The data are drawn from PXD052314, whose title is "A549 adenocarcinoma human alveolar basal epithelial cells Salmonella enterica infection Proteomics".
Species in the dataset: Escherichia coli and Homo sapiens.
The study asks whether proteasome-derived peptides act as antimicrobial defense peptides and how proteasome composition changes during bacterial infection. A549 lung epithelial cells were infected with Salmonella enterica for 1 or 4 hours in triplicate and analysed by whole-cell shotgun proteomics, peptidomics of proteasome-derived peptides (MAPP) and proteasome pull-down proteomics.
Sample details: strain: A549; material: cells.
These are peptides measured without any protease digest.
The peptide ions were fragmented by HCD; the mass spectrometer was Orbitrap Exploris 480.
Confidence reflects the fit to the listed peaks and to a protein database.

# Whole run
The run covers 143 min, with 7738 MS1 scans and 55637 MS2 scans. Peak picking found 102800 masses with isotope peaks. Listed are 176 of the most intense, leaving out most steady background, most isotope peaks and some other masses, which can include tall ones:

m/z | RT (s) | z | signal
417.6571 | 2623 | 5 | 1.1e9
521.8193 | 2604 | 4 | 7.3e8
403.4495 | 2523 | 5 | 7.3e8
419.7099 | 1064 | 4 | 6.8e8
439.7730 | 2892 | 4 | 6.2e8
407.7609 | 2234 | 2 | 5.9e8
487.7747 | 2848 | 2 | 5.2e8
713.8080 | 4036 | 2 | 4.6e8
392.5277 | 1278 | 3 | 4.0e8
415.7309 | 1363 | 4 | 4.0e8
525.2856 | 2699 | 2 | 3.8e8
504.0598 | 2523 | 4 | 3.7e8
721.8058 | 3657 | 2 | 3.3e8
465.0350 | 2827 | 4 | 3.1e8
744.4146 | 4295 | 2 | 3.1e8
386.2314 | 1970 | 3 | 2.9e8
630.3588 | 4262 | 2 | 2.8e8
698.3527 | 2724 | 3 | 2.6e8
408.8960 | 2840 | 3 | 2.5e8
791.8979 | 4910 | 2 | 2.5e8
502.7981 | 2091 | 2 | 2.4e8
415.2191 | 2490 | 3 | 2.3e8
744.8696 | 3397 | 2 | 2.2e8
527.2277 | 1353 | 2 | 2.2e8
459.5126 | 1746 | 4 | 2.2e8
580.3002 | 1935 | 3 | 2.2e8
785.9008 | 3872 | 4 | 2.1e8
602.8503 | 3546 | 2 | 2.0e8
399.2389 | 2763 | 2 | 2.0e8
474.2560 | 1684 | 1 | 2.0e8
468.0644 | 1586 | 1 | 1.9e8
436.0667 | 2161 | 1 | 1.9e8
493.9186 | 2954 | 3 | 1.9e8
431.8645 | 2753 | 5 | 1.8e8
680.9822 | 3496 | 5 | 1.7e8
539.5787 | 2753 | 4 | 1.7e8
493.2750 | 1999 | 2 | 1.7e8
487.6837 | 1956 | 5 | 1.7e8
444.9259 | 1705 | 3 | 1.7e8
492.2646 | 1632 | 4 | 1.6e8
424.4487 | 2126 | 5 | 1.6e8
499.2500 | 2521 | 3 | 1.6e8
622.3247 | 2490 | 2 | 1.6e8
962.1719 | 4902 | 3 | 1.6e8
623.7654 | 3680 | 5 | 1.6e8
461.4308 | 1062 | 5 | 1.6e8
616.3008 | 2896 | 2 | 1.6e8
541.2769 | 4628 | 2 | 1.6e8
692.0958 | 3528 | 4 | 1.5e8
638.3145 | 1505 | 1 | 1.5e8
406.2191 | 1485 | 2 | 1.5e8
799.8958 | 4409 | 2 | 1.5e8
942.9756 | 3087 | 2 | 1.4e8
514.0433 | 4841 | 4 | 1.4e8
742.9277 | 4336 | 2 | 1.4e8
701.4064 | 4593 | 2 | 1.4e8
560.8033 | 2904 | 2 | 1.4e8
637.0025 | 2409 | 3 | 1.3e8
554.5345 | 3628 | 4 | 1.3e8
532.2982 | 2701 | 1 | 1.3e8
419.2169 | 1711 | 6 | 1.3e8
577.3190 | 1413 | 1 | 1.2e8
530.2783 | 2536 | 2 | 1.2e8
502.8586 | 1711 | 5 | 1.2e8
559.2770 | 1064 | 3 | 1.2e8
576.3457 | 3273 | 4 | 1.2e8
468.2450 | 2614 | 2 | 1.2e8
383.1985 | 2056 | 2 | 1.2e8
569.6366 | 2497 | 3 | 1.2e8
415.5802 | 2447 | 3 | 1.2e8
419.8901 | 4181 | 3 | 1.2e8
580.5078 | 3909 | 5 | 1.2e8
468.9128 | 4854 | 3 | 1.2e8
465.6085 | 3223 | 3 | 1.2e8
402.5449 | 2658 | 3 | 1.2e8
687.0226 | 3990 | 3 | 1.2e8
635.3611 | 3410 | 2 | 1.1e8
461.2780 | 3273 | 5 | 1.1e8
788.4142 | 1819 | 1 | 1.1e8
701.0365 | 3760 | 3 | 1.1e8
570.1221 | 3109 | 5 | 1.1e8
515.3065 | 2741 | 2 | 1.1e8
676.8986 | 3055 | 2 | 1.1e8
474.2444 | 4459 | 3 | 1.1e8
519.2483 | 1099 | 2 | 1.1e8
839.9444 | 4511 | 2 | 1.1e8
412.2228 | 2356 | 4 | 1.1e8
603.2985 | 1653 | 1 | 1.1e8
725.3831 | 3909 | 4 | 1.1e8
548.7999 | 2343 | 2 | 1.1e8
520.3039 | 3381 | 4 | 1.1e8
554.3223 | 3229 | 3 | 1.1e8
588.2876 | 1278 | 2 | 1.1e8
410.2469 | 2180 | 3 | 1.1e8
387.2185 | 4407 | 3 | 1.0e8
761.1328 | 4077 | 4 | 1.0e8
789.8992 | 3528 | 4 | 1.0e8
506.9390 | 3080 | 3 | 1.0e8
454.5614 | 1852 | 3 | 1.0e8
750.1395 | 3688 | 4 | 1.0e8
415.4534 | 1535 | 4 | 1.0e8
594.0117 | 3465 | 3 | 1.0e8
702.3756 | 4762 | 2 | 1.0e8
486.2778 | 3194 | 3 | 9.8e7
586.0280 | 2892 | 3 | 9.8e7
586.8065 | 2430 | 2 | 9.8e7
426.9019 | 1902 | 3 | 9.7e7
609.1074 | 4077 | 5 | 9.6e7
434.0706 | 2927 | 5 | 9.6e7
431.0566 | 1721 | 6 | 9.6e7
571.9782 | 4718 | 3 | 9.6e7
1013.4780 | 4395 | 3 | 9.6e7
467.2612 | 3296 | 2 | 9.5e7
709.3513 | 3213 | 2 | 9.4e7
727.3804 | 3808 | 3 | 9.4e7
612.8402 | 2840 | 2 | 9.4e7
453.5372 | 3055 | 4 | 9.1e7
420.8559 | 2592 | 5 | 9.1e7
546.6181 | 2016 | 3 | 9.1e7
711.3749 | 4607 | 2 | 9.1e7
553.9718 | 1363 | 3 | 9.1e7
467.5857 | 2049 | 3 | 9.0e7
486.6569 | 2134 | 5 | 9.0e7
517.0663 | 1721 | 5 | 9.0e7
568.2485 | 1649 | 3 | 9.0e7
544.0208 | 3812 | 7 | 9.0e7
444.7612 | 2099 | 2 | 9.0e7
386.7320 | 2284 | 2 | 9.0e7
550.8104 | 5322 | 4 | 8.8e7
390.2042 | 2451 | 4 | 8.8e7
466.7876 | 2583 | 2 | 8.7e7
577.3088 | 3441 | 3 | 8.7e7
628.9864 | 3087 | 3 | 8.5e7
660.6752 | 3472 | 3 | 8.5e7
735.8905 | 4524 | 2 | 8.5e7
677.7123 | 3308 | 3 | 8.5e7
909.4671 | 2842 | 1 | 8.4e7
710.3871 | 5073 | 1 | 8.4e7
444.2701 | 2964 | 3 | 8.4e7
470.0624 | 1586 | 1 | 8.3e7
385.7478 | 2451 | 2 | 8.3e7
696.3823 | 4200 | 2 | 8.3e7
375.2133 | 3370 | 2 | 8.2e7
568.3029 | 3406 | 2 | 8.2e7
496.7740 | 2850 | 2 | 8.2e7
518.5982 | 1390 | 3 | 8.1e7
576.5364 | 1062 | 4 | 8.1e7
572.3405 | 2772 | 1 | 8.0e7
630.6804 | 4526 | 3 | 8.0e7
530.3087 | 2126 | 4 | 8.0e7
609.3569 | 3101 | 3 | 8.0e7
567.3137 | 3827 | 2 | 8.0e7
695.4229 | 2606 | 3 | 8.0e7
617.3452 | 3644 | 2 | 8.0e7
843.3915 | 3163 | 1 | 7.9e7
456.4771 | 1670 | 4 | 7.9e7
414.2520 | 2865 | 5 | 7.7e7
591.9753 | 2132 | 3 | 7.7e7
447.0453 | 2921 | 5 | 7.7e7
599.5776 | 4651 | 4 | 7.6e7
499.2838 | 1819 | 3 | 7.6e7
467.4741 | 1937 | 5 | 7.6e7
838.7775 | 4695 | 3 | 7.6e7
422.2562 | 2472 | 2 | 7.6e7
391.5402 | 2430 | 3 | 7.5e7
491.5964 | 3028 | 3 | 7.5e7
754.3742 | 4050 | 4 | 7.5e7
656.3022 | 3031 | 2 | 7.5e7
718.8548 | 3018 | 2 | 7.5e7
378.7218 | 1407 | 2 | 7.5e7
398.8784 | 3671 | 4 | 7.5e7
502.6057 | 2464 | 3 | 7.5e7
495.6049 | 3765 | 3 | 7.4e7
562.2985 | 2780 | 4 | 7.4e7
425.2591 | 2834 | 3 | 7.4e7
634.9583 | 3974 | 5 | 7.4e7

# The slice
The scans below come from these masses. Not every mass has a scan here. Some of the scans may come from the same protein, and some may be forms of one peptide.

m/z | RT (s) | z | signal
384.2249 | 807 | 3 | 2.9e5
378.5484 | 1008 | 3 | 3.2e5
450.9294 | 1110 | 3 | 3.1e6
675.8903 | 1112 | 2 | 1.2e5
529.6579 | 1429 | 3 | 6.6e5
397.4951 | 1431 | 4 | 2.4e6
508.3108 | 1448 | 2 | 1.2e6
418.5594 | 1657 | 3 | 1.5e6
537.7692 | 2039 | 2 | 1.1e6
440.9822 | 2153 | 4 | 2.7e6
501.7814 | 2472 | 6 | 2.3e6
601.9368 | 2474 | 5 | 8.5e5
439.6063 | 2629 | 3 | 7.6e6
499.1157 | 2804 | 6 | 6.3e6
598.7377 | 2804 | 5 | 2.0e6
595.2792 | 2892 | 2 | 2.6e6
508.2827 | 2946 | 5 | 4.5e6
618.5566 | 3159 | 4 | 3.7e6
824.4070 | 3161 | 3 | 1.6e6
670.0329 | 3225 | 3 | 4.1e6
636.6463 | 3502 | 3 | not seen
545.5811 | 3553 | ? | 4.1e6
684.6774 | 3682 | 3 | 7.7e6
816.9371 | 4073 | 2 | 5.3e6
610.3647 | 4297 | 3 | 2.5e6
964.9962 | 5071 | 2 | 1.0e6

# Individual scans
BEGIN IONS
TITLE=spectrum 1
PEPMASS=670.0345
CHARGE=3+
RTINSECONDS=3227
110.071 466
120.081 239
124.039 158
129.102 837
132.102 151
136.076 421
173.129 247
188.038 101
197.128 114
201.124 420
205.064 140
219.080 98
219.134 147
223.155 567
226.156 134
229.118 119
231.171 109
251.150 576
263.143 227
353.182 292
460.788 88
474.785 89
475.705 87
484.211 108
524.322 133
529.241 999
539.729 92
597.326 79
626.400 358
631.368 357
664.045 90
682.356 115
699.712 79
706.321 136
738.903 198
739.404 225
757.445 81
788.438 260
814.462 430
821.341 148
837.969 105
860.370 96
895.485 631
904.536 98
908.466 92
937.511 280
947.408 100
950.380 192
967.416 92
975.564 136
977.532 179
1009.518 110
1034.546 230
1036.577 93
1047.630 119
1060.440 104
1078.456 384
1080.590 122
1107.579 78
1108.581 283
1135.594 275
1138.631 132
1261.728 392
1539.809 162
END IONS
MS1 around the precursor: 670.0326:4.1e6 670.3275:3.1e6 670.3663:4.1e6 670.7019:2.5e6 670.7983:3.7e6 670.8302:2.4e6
Peptide call: HIYDPKVPREQIVVDLS (90%)
What each peak is: imm. H at 110.071; imm. Y at 136.076; y2-H2O at 201.124; y2 at 219.134; a2 at 223.155; b2 at 251.150; b4 at 529.241; b11^2 at 682.356; b12^2 at 738.903; b12^2+i at 739.404; b13^2 at 788.438; b14^2 at 837.969; b15^2 at 895.485
Probably co-isolated: NRGASQAGMTGYGMPRQIL, charge 3, m/z 670.00; its peaks: y1 at 132.102; y5 at 626.400; y7 at 814.462; y9 at 1034.546; y10 at 1135.594

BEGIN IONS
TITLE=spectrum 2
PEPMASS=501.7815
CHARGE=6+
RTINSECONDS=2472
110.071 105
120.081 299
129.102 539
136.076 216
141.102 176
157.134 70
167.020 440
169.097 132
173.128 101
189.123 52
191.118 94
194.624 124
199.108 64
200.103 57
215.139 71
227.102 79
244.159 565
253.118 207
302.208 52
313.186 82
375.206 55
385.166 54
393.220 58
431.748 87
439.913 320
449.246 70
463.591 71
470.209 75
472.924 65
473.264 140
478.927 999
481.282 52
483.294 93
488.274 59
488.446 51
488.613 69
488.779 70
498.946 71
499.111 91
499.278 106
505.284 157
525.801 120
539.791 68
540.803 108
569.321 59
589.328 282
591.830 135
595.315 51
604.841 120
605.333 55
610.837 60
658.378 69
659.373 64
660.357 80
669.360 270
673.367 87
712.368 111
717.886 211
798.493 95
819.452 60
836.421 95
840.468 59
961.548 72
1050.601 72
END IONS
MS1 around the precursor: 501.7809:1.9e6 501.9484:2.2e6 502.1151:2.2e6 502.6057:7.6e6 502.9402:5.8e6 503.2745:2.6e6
Peptide call: KELDYERIHKKM(+15.99)LKPAFIFDGRRV (90%)
What each peak is: imm. H at 110.071; imm. F at 120.081; imm. Y at 136.076; y4^2 at 244.159; y6^2 at 375.206; y10^3 at 393.220; y7^2 at 431.748; p-NH3^6 at 498.946; p-NH3^6+i at 499.111; p-NH3^6+2i at 499.278; y8^2 at 505.284; y9^2 at 540.803; y10^2 at 589.328

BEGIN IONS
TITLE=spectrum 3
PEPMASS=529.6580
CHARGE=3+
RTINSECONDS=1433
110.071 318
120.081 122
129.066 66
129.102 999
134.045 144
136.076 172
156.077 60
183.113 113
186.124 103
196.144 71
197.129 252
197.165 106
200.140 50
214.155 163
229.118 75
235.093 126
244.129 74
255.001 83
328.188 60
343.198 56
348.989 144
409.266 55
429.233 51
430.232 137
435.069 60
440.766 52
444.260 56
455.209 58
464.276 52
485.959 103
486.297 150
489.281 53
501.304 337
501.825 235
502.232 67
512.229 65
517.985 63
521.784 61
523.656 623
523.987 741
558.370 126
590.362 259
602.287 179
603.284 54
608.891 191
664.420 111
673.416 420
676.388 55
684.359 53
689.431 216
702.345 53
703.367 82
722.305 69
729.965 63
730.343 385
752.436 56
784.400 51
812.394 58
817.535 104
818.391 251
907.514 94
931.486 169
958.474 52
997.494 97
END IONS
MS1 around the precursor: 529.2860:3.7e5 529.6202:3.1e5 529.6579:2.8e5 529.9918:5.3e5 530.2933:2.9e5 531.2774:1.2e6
Peptide call: QIETIGKKVSSKRI (99%)
What each peak is: y3-NH3^2 at 200.140; a2 at 214.155; a3 at 343.198; y7^2 at 409.266; b8-H2O^2 at 440.766; y9^2 at 501.825; p-H2O^3 at 523.656; p-NH3^3 at 523.987; y10^2 at 558.370; y5 at 590.362; y11^2 at 608.891; y12^2 at 673.416; y6 at 689.431; b7-H2O at 752.436

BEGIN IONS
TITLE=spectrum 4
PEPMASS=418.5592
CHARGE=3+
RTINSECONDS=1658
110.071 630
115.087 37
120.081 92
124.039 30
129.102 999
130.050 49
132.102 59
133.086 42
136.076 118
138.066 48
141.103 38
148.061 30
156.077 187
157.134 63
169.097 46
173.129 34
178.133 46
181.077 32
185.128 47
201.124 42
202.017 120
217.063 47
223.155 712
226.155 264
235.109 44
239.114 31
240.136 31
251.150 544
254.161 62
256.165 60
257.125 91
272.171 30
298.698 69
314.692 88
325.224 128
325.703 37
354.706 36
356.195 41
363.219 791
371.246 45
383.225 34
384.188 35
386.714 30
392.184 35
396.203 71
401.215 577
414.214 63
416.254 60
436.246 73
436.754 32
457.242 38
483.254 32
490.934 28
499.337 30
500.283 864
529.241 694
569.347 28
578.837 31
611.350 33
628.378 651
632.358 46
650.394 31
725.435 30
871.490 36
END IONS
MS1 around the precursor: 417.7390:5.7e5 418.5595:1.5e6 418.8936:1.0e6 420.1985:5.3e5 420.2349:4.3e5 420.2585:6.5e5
Peptide call: HIYDPKVPRE (99%)
What each peak is: imm. H at 110.071; y1-H2O at 130.050; imm. Y at 136.076; y1 at 148.061; a2 at 223.155; int PK at 226.155; b2 at 251.150; int PR at 254.161; y5^2 at 314.692; int PKV at 325.224; y6-NH3^2 at 354.706; y6^2 at 363.219; y3-NH3 at 384.188; int IYD at 392.184; b3-H2O at 396.203; y3 at 401.215; b3 at 414.214; y4-NH3 at 483.254; y4 at 500.283; b4 at 529.241; y5-NH3 at 611.350; y5 at 628.378; y6 at 725.435

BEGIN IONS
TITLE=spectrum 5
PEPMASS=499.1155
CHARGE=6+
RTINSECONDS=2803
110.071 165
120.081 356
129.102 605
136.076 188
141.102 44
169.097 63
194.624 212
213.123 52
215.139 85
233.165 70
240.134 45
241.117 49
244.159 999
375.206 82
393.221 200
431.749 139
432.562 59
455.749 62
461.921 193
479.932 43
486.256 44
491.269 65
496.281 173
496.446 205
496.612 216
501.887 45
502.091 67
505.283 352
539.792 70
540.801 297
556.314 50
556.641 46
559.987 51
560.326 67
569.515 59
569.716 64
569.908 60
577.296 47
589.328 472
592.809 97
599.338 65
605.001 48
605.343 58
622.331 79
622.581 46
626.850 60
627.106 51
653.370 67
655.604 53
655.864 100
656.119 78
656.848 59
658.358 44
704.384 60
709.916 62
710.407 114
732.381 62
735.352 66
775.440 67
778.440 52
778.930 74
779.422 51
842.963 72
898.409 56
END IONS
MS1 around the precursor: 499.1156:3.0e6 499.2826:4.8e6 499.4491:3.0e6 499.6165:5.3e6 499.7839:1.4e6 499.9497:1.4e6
Against scan 2, the neutral mass is about 16.00 Da lighter. Recurring here: scan 2's y4^2, y6^2, y7^2, y8^2, y9^2, y10^2 and y10^3.
Peptide call: KELDYERIHKKMLKPAFIFDGRRV (99%)
What each peak is: imm. H at 110.071; imm. F at 120.081; imm. Y at 136.076; int PA-CO at 141.102; int PA at 169.097; b2-H2O at 240.134; b2-NH3 at 241.117; y4^2 at 244.159; y6^2 at 375.206; y10^3 at 393.221; y7^2 at 431.749; b4 at 486.256; p-NH3^6 at 496.281; p-NH3^6+i at 496.446; p-NH3^6+2i at 496.612; y8^2 at 505.283; y9^2 at 540.801; y14^3 at 559.987; y14^3+i at 560.326; y10^2 at 589.328; b9^2 at 592.809; y11^2 at 653.370; b10^2 at 656.848; y12^2 at 709.916; y6-NH3 at 732.381; y13^2 at 775.440; b13^2 at 842.963

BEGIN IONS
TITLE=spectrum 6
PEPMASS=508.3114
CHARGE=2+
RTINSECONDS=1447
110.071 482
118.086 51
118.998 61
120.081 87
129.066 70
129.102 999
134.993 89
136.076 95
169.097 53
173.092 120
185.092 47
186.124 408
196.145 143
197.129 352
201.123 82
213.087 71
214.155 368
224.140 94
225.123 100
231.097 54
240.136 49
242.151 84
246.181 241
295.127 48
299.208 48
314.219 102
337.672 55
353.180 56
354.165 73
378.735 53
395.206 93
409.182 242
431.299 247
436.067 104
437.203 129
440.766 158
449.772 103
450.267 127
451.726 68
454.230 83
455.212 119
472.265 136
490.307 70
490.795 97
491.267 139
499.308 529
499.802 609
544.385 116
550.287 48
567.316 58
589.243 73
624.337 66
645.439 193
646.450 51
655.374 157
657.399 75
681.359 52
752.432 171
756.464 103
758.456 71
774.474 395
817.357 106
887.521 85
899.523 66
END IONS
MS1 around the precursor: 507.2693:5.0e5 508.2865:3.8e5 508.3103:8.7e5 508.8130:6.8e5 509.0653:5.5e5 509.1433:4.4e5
Peptide call: QIETIGKKV (99%)
What each peak is: y1 at 118.086; int GK at 186.124; int ET-H2O at 213.087; a2 at 214.155; b2-H2O at 224.140; b2-NH3 at 225.123; int ET at 231.097; b2 at 242.151; y2 at 246.181; int IGK at 299.208; int GKK at 314.219; b3-H2O at 353.180; b3-NH3 at 354.165; y7-H2O^2 at 378.735; y4 at 431.299; b8-H2O^2 at 440.766; b8^2 at 449.772; b4-H2O at 454.230; b4-NH3 at 455.212; p-H2O^2 at 499.308; p-NH3^2 at 499.802; y5 at 544.385; b5-H2O at 567.316; b6-H2O at 624.337; b7-H2O at 752.432; y7-H2O at 756.464; y7 at 774.474

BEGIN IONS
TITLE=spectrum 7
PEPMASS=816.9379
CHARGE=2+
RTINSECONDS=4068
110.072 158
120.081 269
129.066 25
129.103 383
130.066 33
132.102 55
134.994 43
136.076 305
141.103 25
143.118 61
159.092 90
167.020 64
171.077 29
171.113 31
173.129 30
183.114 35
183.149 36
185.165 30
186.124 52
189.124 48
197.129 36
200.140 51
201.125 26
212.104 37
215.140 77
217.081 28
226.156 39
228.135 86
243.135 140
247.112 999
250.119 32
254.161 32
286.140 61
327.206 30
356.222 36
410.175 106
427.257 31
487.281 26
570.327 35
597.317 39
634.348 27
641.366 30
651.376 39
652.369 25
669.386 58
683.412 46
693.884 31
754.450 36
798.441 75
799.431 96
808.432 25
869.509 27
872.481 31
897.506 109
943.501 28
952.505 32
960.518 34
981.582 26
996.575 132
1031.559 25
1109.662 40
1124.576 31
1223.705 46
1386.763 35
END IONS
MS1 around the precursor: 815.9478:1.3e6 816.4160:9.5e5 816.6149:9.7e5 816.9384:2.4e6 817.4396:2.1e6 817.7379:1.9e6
Peptide call: LELAKQDVVLNYPM (99%)
What each peak is: imm. Y at 136.076; int AK at 200.140; a2 at 215.140; int LN at 228.135; b2 at 243.135; y2 at 247.112; int VLN at 327.206; b3 at 356.222; y3 at 410.175; b4 at 427.257; b6 at 683.412; b12^2 at 693.884; b7 at 798.441; p-NH3^2 at 808.432; a8 at 869.509; b8 at 897.506; b9 at 996.575; b10 at 1109.662; b11 at 1223.705; b12 at 1386.763

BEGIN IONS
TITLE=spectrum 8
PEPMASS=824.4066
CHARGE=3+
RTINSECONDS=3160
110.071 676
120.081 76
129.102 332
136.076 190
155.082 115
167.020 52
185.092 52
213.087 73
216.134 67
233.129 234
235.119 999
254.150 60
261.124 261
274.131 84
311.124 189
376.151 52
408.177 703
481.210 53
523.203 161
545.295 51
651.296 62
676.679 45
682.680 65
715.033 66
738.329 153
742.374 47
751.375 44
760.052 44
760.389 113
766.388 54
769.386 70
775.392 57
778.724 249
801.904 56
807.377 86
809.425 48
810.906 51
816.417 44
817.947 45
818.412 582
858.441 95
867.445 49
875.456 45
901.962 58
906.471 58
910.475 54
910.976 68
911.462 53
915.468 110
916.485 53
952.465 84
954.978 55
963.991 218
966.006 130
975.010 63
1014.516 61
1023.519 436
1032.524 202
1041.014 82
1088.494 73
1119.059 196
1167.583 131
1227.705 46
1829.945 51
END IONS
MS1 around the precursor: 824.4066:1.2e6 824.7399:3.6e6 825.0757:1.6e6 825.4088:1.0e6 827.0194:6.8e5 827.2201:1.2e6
Peptide call: HPGVSEDDQVSRLVTISKDPYE (99%)
What each peak is: imm. H at 110.071; imm. Y at 136.076; int PG at 155.082; int DP-CO at 185.092; int DP at 213.087; int SK at 216.134; int PY-CO at 233.129; b2 at 235.119; int PGV at 254.150; int PY at 261.124; b3-H2O at 274.131; y2 at 311.124; int DPY at 376.151; y3 at 408.177; y4 at 523.203; y5 at 651.296; y6 at 738.329; b14-H2O^2 at 751.375; b14^2 at 760.389; y21^3 at 778.724; b15-H2O^2 at 801.904; y14-NH3^2 at 809.425; b15^2 at 810.906; y14^2 at 817.947; p-H2O^3 at 818.412; b16-H2O^2 at 858.441; b16^2 at 867.445; y15^2 at 875.456; b17-H2O^2 at 901.962; b17^2 at 910.976; y8 at 952.465; b18-H2O^2 at 966.006; b18^2 at 975.010; b19-H2O^2 at 1023.519; b19^2 at 1032.524; y18^2 at 1041.014; y20^2 at 1119.059; y21^2 at 1167.583

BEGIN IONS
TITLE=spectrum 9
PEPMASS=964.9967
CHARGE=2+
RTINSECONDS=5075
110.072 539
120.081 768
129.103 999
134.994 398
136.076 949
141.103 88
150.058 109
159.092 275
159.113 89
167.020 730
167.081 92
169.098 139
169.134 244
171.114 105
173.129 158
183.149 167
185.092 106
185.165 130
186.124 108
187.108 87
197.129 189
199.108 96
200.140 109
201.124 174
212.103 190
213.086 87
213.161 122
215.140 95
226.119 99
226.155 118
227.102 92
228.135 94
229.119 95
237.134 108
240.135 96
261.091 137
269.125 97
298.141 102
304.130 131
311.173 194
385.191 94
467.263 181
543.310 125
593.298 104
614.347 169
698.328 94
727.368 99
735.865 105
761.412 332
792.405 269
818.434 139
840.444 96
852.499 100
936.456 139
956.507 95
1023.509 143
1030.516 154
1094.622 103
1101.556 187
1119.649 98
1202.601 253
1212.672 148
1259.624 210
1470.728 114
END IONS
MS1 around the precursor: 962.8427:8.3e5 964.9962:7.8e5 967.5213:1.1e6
Peptide call: RSIWAFGPDATGPNILVD (99%)
What each peak is: imm. F at 120.081; imm. W at 159.092; int GPN at 269.125; b4 at 543.310; b11-NH3^2 at 593.298; b5 at 614.347; b14^2 at 735.865; b6 at 761.412; b15^2 at 792.405; b7 at 818.434; b16-NH3^2 at 840.444; b9 at 1030.516; b10 at 1101.556; b11 at 1202.601; b12 at 1259.624; b14 at 1470.728

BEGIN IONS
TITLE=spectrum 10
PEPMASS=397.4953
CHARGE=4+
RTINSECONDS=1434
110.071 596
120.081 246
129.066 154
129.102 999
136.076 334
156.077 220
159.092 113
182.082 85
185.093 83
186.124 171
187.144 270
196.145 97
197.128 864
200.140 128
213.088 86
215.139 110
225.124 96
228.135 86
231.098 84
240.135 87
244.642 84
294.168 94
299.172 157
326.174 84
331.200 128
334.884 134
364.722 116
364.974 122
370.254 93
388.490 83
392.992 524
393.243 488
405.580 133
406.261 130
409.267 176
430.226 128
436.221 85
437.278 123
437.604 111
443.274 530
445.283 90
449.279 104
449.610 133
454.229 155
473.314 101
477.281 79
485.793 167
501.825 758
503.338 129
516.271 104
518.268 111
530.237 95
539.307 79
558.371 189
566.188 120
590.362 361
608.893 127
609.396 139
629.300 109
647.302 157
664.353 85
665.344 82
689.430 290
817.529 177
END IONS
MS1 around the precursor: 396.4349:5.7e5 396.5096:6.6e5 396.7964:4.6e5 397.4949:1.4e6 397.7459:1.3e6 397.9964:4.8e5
Same neutral mass as scan 3, at another charge and at about the same time. Recurring here: scan 3's y5, y6, y7^2, y9^2, y10^2 and y11^2.
Peptide call: QIETIGKKVSSKRI (99%)
What each peak is: y3-NH3^2 at 200.140; b2-NH3 at 225.124; y9^3 at 334.884; p-H2O^4 at 392.992; p-NH3^4 at 393.243; y11^3 at 406.261; y7^2 at 409.267; y12^3 at 449.279; y12^3+i at 449.610; b4-H2O at 454.229; y8^2 at 473.314; y9^2 at 501.825; y4 at 503.338; y10^2 at 558.371; y5 at 590.362; y11^2 at 608.893; y11^2+i at 609.396; y6 at 689.430; y7 at 817.529

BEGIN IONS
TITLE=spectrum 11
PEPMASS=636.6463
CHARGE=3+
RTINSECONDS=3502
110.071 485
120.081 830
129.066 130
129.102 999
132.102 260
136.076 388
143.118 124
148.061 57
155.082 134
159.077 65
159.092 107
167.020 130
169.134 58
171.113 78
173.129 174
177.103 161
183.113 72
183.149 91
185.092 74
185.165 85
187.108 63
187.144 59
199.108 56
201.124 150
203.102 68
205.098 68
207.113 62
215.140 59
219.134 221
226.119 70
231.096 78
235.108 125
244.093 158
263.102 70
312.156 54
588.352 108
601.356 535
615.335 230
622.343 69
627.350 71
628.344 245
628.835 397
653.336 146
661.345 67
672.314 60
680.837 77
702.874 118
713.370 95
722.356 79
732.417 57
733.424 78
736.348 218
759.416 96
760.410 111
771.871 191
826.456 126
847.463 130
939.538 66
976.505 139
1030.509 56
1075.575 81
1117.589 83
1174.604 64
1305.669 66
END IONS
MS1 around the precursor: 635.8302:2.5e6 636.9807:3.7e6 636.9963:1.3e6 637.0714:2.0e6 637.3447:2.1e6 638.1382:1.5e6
Peptide call: GFETDLRTHTQGQAFSL (90%)
What each peak is: imm. H at 110.071; imm. F at 120.081; y1 at 132.102; a2 at 177.103; y2-H2O at 201.124; b2 at 205.098; y2 at 219.134; b12^2 at 672.314; b13^2 at 736.348; b14^2 at 771.871

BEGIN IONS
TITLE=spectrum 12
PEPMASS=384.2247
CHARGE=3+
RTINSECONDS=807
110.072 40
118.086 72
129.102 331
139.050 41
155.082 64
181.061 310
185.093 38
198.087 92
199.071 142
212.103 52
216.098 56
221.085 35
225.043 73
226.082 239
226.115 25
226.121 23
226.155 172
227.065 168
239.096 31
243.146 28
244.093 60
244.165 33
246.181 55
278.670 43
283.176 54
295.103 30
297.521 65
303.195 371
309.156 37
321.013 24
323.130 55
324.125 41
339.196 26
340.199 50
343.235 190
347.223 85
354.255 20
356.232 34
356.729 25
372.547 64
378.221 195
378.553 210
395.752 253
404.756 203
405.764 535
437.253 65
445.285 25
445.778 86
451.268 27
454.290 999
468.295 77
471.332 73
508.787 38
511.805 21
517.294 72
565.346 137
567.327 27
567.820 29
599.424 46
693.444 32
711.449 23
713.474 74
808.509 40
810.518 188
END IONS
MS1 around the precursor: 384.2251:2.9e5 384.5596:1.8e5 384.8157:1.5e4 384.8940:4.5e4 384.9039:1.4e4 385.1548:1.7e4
Peptide call: QDPPNKKPKV (99%)
What each peak is: y1 at 118.086; int PN at 212.103; a2 at 216.098; b2-H2O at 226.082; int KP at 226.155; b2-NH3 at 227.065; int NK at 243.146; b2 at 244.093; y2 at 246.181; y8^3 at 303.195; int PPN at 309.156; int PNK at 340.199; y3 at 343.235; p-H2O^3 at 378.221; p-NH3^3 at 378.553; y7^2 at 405.764; int PPNK at 437.253; y8-NH3^2 at 445.778; y8^2 at 454.290; int PNKK at 468.295; y4 at 471.332; y9^2 at 511.805; b9^2 at 517.294; int PPNKK at 565.346; y5 at 599.424; int PNKKPK at 693.444; y6 at 713.474; y7 at 810.518

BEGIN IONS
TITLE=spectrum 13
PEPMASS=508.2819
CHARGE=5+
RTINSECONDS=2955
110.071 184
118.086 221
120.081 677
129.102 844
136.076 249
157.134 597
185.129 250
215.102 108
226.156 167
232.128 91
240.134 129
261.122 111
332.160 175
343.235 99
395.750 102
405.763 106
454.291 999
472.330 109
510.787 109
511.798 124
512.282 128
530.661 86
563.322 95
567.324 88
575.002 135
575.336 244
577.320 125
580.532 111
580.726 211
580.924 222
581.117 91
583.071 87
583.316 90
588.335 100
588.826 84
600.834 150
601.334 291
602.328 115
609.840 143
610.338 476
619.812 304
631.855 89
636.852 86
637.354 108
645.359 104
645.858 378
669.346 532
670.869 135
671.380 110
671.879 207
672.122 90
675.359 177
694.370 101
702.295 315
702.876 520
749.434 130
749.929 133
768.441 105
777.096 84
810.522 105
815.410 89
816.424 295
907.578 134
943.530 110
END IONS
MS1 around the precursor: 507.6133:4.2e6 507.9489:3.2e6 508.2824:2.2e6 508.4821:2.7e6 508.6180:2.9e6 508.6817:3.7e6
Against scan 12, the neutral mass is about 1386.72 Da heavier. Shared peaks include that scan's y1, y3, y7, y7^2, y8^2 and y9^2.
Peptide call: PYAPSGEIPKFSLQDPPNKKPKV (90%)
What each peak is: y1 at 118.086; imm. F at 120.081; imm. Y at 136.076; b2 at 261.122; b3 at 332.160; y3 at 343.235; y7^2 at 405.763; y8^2 at 454.291; y9^2 at 511.798; y10-NH3^2 at 567.324; y15^3 at 575.002; y15^3+i at 575.336; b13^2 at 694.370; y13^2 at 749.434; y7 at 810.522; y8 at 907.578

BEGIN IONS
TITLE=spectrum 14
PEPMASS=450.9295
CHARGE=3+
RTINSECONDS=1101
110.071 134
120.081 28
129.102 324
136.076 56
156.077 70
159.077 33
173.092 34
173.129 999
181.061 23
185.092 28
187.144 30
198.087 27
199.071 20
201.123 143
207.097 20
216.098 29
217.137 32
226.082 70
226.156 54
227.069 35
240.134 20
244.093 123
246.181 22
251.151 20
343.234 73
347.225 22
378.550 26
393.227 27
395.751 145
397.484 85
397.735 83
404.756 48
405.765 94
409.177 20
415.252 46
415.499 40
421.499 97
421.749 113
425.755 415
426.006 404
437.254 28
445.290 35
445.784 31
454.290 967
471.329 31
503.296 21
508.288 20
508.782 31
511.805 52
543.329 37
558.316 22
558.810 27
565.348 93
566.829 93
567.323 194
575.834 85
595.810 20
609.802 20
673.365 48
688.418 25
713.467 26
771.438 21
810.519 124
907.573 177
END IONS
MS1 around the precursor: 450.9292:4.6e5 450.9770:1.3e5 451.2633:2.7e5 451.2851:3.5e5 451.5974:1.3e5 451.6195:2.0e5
Against scan 12, this peptide measures about 200.11 Da heavier. Recurring here: that scan's y2, y3, y4, y6, y7, y7^2, y8^2 and y9^2.
Peptide call: SLQDPPNKKPKV (99%)
What each peak is: a2 at 173.129; b2 at 201.123; int QD-CO at 216.098; int KP at 226.156; int QD at 244.093; y2 at 246.181; y3 at 343.234; y7^2 at 405.765; int PPNK at 437.254; y8^2 at 454.290; y4 at 471.329; y9^2 at 511.805; int PPNKK at 565.348; y10-H2O^2 at 566.829; y10-NH3^2 at 567.323; y10^2 at 575.834; y6 at 713.467; y7 at 810.519; y8 at 907.573

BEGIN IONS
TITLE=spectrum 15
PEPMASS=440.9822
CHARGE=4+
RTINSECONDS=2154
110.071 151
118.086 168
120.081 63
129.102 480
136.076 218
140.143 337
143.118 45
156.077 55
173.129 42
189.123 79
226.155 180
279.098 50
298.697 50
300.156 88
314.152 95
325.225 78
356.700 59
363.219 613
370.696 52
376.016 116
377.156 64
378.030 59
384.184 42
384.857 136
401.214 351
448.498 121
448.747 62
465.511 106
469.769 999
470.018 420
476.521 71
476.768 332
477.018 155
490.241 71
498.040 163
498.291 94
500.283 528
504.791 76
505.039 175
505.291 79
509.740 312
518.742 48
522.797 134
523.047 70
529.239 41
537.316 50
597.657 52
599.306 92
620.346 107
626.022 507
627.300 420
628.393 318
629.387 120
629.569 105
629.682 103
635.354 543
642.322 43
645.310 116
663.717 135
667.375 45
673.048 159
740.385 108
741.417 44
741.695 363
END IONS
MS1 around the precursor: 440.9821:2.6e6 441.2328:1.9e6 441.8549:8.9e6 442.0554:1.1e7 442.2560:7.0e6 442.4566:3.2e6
Relative to scan 4, this peptide measures about 507.24 Da heavier. Recurring here: that scan's y3, y4 and y6^2.
Peptide call: EGAHLHIYDPKVPRE (90%)
What each peak is: imm. H at 110.071; imm. Y at 136.076; b6-H2O^2 at 314.152; int PKV at 325.225; y6^2 at 363.219; b7-H2O^2 at 370.696; b4-H2O at 377.156; y3-NH3 at 384.184; y3 at 401.214; b5-H2O at 490.241; y4 at 500.283; b9-H2O^2 at 509.740; b9^2 at 518.742; int HIYD at 529.239; b6-H2O at 627.300; b6 at 645.310; b7-H2O at 740.385

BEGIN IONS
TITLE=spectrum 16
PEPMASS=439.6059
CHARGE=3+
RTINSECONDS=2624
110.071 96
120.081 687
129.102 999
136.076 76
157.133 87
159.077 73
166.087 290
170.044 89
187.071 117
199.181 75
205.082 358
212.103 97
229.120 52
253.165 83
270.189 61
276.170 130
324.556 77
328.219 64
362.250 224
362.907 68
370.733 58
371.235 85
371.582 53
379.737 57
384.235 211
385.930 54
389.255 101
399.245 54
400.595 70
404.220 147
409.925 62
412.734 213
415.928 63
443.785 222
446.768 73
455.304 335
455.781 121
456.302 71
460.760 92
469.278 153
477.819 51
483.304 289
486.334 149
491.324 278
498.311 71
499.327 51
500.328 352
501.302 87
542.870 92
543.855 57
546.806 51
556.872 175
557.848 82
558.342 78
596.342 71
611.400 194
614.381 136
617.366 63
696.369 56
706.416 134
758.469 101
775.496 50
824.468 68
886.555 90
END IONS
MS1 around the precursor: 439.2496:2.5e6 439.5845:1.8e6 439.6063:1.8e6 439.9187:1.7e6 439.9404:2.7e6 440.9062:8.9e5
Peptide call: IRNVKFKILDA (99%)
What each peak is: imm. F at 120.081; y2-H2O at 187.071; y2 at 205.082; int LD at 229.120; b2-NH3 at 253.165; b2 at 270.189; int KF at 276.170; b6-H2O^2 at 370.733; b6^2 at 379.737; b3 at 384.235; int FKI at 389.255; b7^2 at 443.785; b4 at 483.304; b8-H2O^2 at 491.324; b8^2 at 500.328; b9^2 at 556.872; b5 at 611.400; b10^2 at 614.381; y6 at 706.416; b6 at 758.469; b7 at 886.555

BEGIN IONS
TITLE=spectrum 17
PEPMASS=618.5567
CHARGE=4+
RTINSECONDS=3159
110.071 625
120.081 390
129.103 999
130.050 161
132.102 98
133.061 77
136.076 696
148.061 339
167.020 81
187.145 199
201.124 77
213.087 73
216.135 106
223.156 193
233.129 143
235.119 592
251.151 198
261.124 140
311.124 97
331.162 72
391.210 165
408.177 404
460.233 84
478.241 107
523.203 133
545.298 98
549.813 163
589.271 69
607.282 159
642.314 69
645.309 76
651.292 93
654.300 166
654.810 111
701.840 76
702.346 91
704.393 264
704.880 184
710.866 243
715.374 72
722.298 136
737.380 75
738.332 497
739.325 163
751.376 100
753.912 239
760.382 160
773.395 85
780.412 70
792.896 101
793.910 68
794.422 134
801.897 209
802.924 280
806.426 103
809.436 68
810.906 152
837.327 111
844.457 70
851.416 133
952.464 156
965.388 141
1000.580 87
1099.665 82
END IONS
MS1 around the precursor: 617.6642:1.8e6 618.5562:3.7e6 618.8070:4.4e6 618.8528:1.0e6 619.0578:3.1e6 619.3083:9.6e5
The same neutral mass as scan 8, at another charge and at about the same time. Shared peaks include scan 8's b14^2, b15^2, y2, y3, y4, y5, y6 and y8.
Peptide call: HPGVSEDDQVSRLVTISKDPYE (99%)
What each peak is: imm. H at 110.071; y1-H2O at 130.050; imm. Y at 136.076; y1 at 148.061; int VT at 201.124; int DP at 213.087; int SK at 216.135; int PY-CO at 233.129; b2 at 235.119; int PY at 261.124; y2 at 311.124; int SKD at 331.162; b4 at 391.210; y3 at 408.177; b5-H2O at 460.233; b5 at 478.241; y4 at 523.203; b6-H2O at 589.271; b6 at 607.282; y5 at 651.292; b12^2 at 654.300; b13-H2O^2 at 701.840; b13-H2O^2+i at 702.346; y6 at 738.332; b14-H2O^2 at 751.376; y13^2 at 753.912; b14^2 at 760.382; b15-H2O^2 at 801.897; y14-NH3^2 at 809.436; b15^2 at 810.906; y7 at 851.416; y8 at 952.464; b9 at 965.388

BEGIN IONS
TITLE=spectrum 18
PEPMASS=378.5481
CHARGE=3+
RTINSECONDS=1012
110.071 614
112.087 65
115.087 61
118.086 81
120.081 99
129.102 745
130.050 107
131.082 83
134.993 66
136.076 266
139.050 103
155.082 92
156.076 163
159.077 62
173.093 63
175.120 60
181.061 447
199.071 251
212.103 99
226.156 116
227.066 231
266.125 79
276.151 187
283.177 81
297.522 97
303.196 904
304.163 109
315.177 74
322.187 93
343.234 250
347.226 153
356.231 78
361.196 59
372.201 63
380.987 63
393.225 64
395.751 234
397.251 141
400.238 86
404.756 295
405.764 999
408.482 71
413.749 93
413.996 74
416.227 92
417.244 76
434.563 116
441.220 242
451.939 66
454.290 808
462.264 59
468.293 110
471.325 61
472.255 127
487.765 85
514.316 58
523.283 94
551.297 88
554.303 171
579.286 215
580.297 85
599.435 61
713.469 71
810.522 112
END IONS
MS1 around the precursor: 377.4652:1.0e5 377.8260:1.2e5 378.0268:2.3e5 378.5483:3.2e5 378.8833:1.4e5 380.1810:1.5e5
Against scan 12, this peptide measures about 17.03 Da lighter. Shared peaks include that scan's y1, y3, y4, y6, y7, y7^2, y8^2 and y8^3. Moved by the same mass: that scan's b2 to 227.066.
Peptide call: (-17.03)-QDPPNKKPKV (99%)
What each peak is: y1 at 118.086; a2 at 199.071; b2 at 227.066; y8^3 at 303.196; y3 at 343.234; y7-NH3^2 at 397.251; y7^2 at 405.764; y8^2 at 454.290; int PNKK at 468.293; y4 at 471.325; y6 at 713.469; y7 at 810.522

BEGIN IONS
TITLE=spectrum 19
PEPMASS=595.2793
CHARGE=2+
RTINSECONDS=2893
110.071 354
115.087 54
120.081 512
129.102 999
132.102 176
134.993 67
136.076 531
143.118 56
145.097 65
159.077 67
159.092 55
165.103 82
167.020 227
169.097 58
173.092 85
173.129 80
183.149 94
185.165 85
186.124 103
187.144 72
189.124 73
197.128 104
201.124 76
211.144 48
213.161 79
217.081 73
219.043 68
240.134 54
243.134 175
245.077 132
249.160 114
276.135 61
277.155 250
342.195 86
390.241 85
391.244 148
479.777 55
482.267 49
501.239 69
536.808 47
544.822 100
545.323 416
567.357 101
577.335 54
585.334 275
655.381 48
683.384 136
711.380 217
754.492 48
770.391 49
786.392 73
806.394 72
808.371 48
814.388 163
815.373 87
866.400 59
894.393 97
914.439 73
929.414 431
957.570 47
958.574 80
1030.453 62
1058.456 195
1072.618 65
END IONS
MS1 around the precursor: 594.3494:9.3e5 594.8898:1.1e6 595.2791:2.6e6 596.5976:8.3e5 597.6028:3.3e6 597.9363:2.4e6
Peptide call: GTREGPLCDEL (99%)
What each peak is: y1 at 132.102; b2 at 159.077; y2-H2O at 243.134; b5 at 501.239; a7 at 683.384; b7 at 711.380; a8 at 786.392; b8 at 814.388; b9 at 929.414; b10 at 1058.456

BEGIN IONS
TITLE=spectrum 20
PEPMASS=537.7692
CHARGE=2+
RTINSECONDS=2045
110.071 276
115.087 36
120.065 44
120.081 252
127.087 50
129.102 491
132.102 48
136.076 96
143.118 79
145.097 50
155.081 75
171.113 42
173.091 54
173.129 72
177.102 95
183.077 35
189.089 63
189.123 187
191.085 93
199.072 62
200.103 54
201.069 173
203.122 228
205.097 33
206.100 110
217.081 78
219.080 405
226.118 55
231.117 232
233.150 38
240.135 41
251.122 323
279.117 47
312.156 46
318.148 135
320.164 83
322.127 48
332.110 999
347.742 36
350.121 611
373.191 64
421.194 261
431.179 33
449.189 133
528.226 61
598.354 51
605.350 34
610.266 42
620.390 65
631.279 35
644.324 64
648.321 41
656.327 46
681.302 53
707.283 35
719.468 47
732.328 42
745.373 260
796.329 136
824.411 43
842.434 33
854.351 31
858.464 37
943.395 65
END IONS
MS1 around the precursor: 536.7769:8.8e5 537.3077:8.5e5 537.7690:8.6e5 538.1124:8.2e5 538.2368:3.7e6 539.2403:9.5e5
Peptide call: DTLPSEVDKA (90%)
What each peak is: a2 at 189.089; b2-H2O at 199.072; b2 at 217.081; b3-H2O at 312.156; y7^2 at 373.191; y6 at 648.321; y7 at 745.373; y8 at 858.464

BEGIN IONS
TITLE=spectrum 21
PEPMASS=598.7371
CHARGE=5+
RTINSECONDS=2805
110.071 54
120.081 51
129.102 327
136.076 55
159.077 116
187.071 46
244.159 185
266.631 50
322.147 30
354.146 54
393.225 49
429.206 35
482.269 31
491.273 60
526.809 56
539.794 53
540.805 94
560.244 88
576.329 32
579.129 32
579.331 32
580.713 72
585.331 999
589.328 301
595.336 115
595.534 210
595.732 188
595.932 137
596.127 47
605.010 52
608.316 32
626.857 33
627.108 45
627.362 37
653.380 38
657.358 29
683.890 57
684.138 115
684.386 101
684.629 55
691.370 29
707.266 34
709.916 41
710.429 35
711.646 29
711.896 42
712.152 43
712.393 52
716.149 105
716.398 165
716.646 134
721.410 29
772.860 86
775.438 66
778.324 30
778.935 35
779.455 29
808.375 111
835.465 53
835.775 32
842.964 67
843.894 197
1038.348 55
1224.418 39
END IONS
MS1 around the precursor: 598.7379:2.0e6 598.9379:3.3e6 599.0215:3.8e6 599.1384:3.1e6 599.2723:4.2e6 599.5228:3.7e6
Same neutral mass as scan 5, at another charge and at about the same time. The peaks in common include scan 5's b13^2, y4^2, y9^2, y10^2, y10^3, y11^2, y12^2 and y13^2.
Peptide call: KELDYERIHKKMLKPAFIFDGRRV (90%)
What each peak is: imm. H at 110.071; imm. F at 120.081; imm. Y at 136.076; y4^2 at 244.159; y10^3 at 393.225; y9^2 at 540.805; y10^2 at 589.328; p-NH3^5 at 595.336; p-NH3^5+i at 595.534; p-NH3^5+2i at 595.732; p-NH3^5+3i at 595.932; b14^3 at 605.010; y11^2 at 653.380; y12^2 at 709.916; b11-H2O^2 at 711.896; b11-NH3^2 at 712.393; y13^2 at 775.438; y20^3 at 835.465; b13^2 at 842.964

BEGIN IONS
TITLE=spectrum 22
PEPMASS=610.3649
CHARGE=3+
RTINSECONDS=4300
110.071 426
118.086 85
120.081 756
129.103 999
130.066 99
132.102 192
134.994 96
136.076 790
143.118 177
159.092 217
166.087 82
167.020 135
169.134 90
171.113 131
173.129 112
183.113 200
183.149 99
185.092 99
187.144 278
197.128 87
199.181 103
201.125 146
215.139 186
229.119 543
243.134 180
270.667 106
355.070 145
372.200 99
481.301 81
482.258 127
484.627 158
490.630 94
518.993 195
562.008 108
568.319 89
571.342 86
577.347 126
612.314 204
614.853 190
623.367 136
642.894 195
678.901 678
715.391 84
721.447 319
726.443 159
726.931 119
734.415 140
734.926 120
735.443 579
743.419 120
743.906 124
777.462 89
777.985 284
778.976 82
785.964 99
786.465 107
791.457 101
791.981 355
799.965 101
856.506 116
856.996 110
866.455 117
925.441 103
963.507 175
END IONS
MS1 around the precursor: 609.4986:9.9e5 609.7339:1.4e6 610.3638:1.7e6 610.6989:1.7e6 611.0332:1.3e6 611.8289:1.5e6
Peptide call: TRNPVFPRFIKIIEV (99%)
What each peak is: y1 at 118.086; imm. F at 120.081; y2-H2O at 229.119; b3 at 372.200; b5 at 568.319; b10^2 at 614.853; b11^2 at 678.901; b6 at 715.391; b12-H2O^2 at 726.443; b12-NH3^2 at 726.931; b12^2 at 735.443; y13-H2O^2 at 777.462; y13^2 at 786.465; b13^2 at 791.981; b14^2 at 856.506

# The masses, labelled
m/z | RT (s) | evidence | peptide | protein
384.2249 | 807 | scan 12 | QDPPNKKPKV | UGDH
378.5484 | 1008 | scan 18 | (-17.03)-QDPPNKKPKV | UGDH
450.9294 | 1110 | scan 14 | SLQDPPNKKPKV | UGDH
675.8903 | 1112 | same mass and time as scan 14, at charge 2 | SLQDPPNKKPKV | UGDH
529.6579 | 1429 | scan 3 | QIETIGKKVSSKRI | UGDH
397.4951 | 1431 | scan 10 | QIETIGKKVSSKRI | UGDH
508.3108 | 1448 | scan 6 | QIETIGKKV | UGDH
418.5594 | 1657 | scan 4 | HIYDPKVPRE | UGDH
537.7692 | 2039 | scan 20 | DTLPSEVDKA | EFTUD2
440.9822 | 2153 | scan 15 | EGAHLHIYDPKVPRE | UGDH
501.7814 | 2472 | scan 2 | KELDYERIHKKM(+15.99)LKPAFIFDGRRV | UGDH
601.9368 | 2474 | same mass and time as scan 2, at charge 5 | KELDYERIHKKM(+15.99)LKPAFIFDGRRV | UGDH
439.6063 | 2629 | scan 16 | IRNVKFKILDA | EFTUD2
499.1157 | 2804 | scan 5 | KELDYERIHKKMLKPAFIFDGRRV | UGDH
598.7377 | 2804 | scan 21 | KELDYERIHKKMLKPAFIFDGRRV | UGDH
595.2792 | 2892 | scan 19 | GTREGPLCDEL | EFTUD2
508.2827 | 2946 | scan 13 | PYAPSGEIPKFSLQDPPNKKPKV | UGDH
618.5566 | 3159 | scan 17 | HPGVSEDDQVSRLVTISKDPYE | UGDH
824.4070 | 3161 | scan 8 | HPGVSEDDQVSRLVTISKDPYE | UGDH
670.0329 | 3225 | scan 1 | HIYDPKVPREQIVVDLS | UGDH
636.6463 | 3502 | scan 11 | GFETDLRTHTQGQAFSL | EFTUD2
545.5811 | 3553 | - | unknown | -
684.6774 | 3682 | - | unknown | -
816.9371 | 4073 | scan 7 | LELAKQDVVLNYPM | EFTUD2
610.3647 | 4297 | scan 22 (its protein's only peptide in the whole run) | TRNPVFPRFIKIIEV | LONP1 (rests on one peptide)
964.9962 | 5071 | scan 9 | RSIWAFGPDATGPNILVD | EFTUD2

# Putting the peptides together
- Scans 1, 2, 3, 4, 5, 6, 8, 10, 12, 13, 14, 15, 17, 18 and 21: 10 peptides of UDP-glucose 6-dehydrogenase (UGDH, O60701). These scans cover residues 360-403, 421-444 and 458-494 of its 494 residues.
- Scans 7, 9, 11, 16, 19 and 20: 6 peptides of 116 kDa U5 small nuclear ribonucleoprotein component (EFTUD2, Q15029). These scans cover residues 730-757, 773-794, 882-898 and 959-972 of its 972 residues.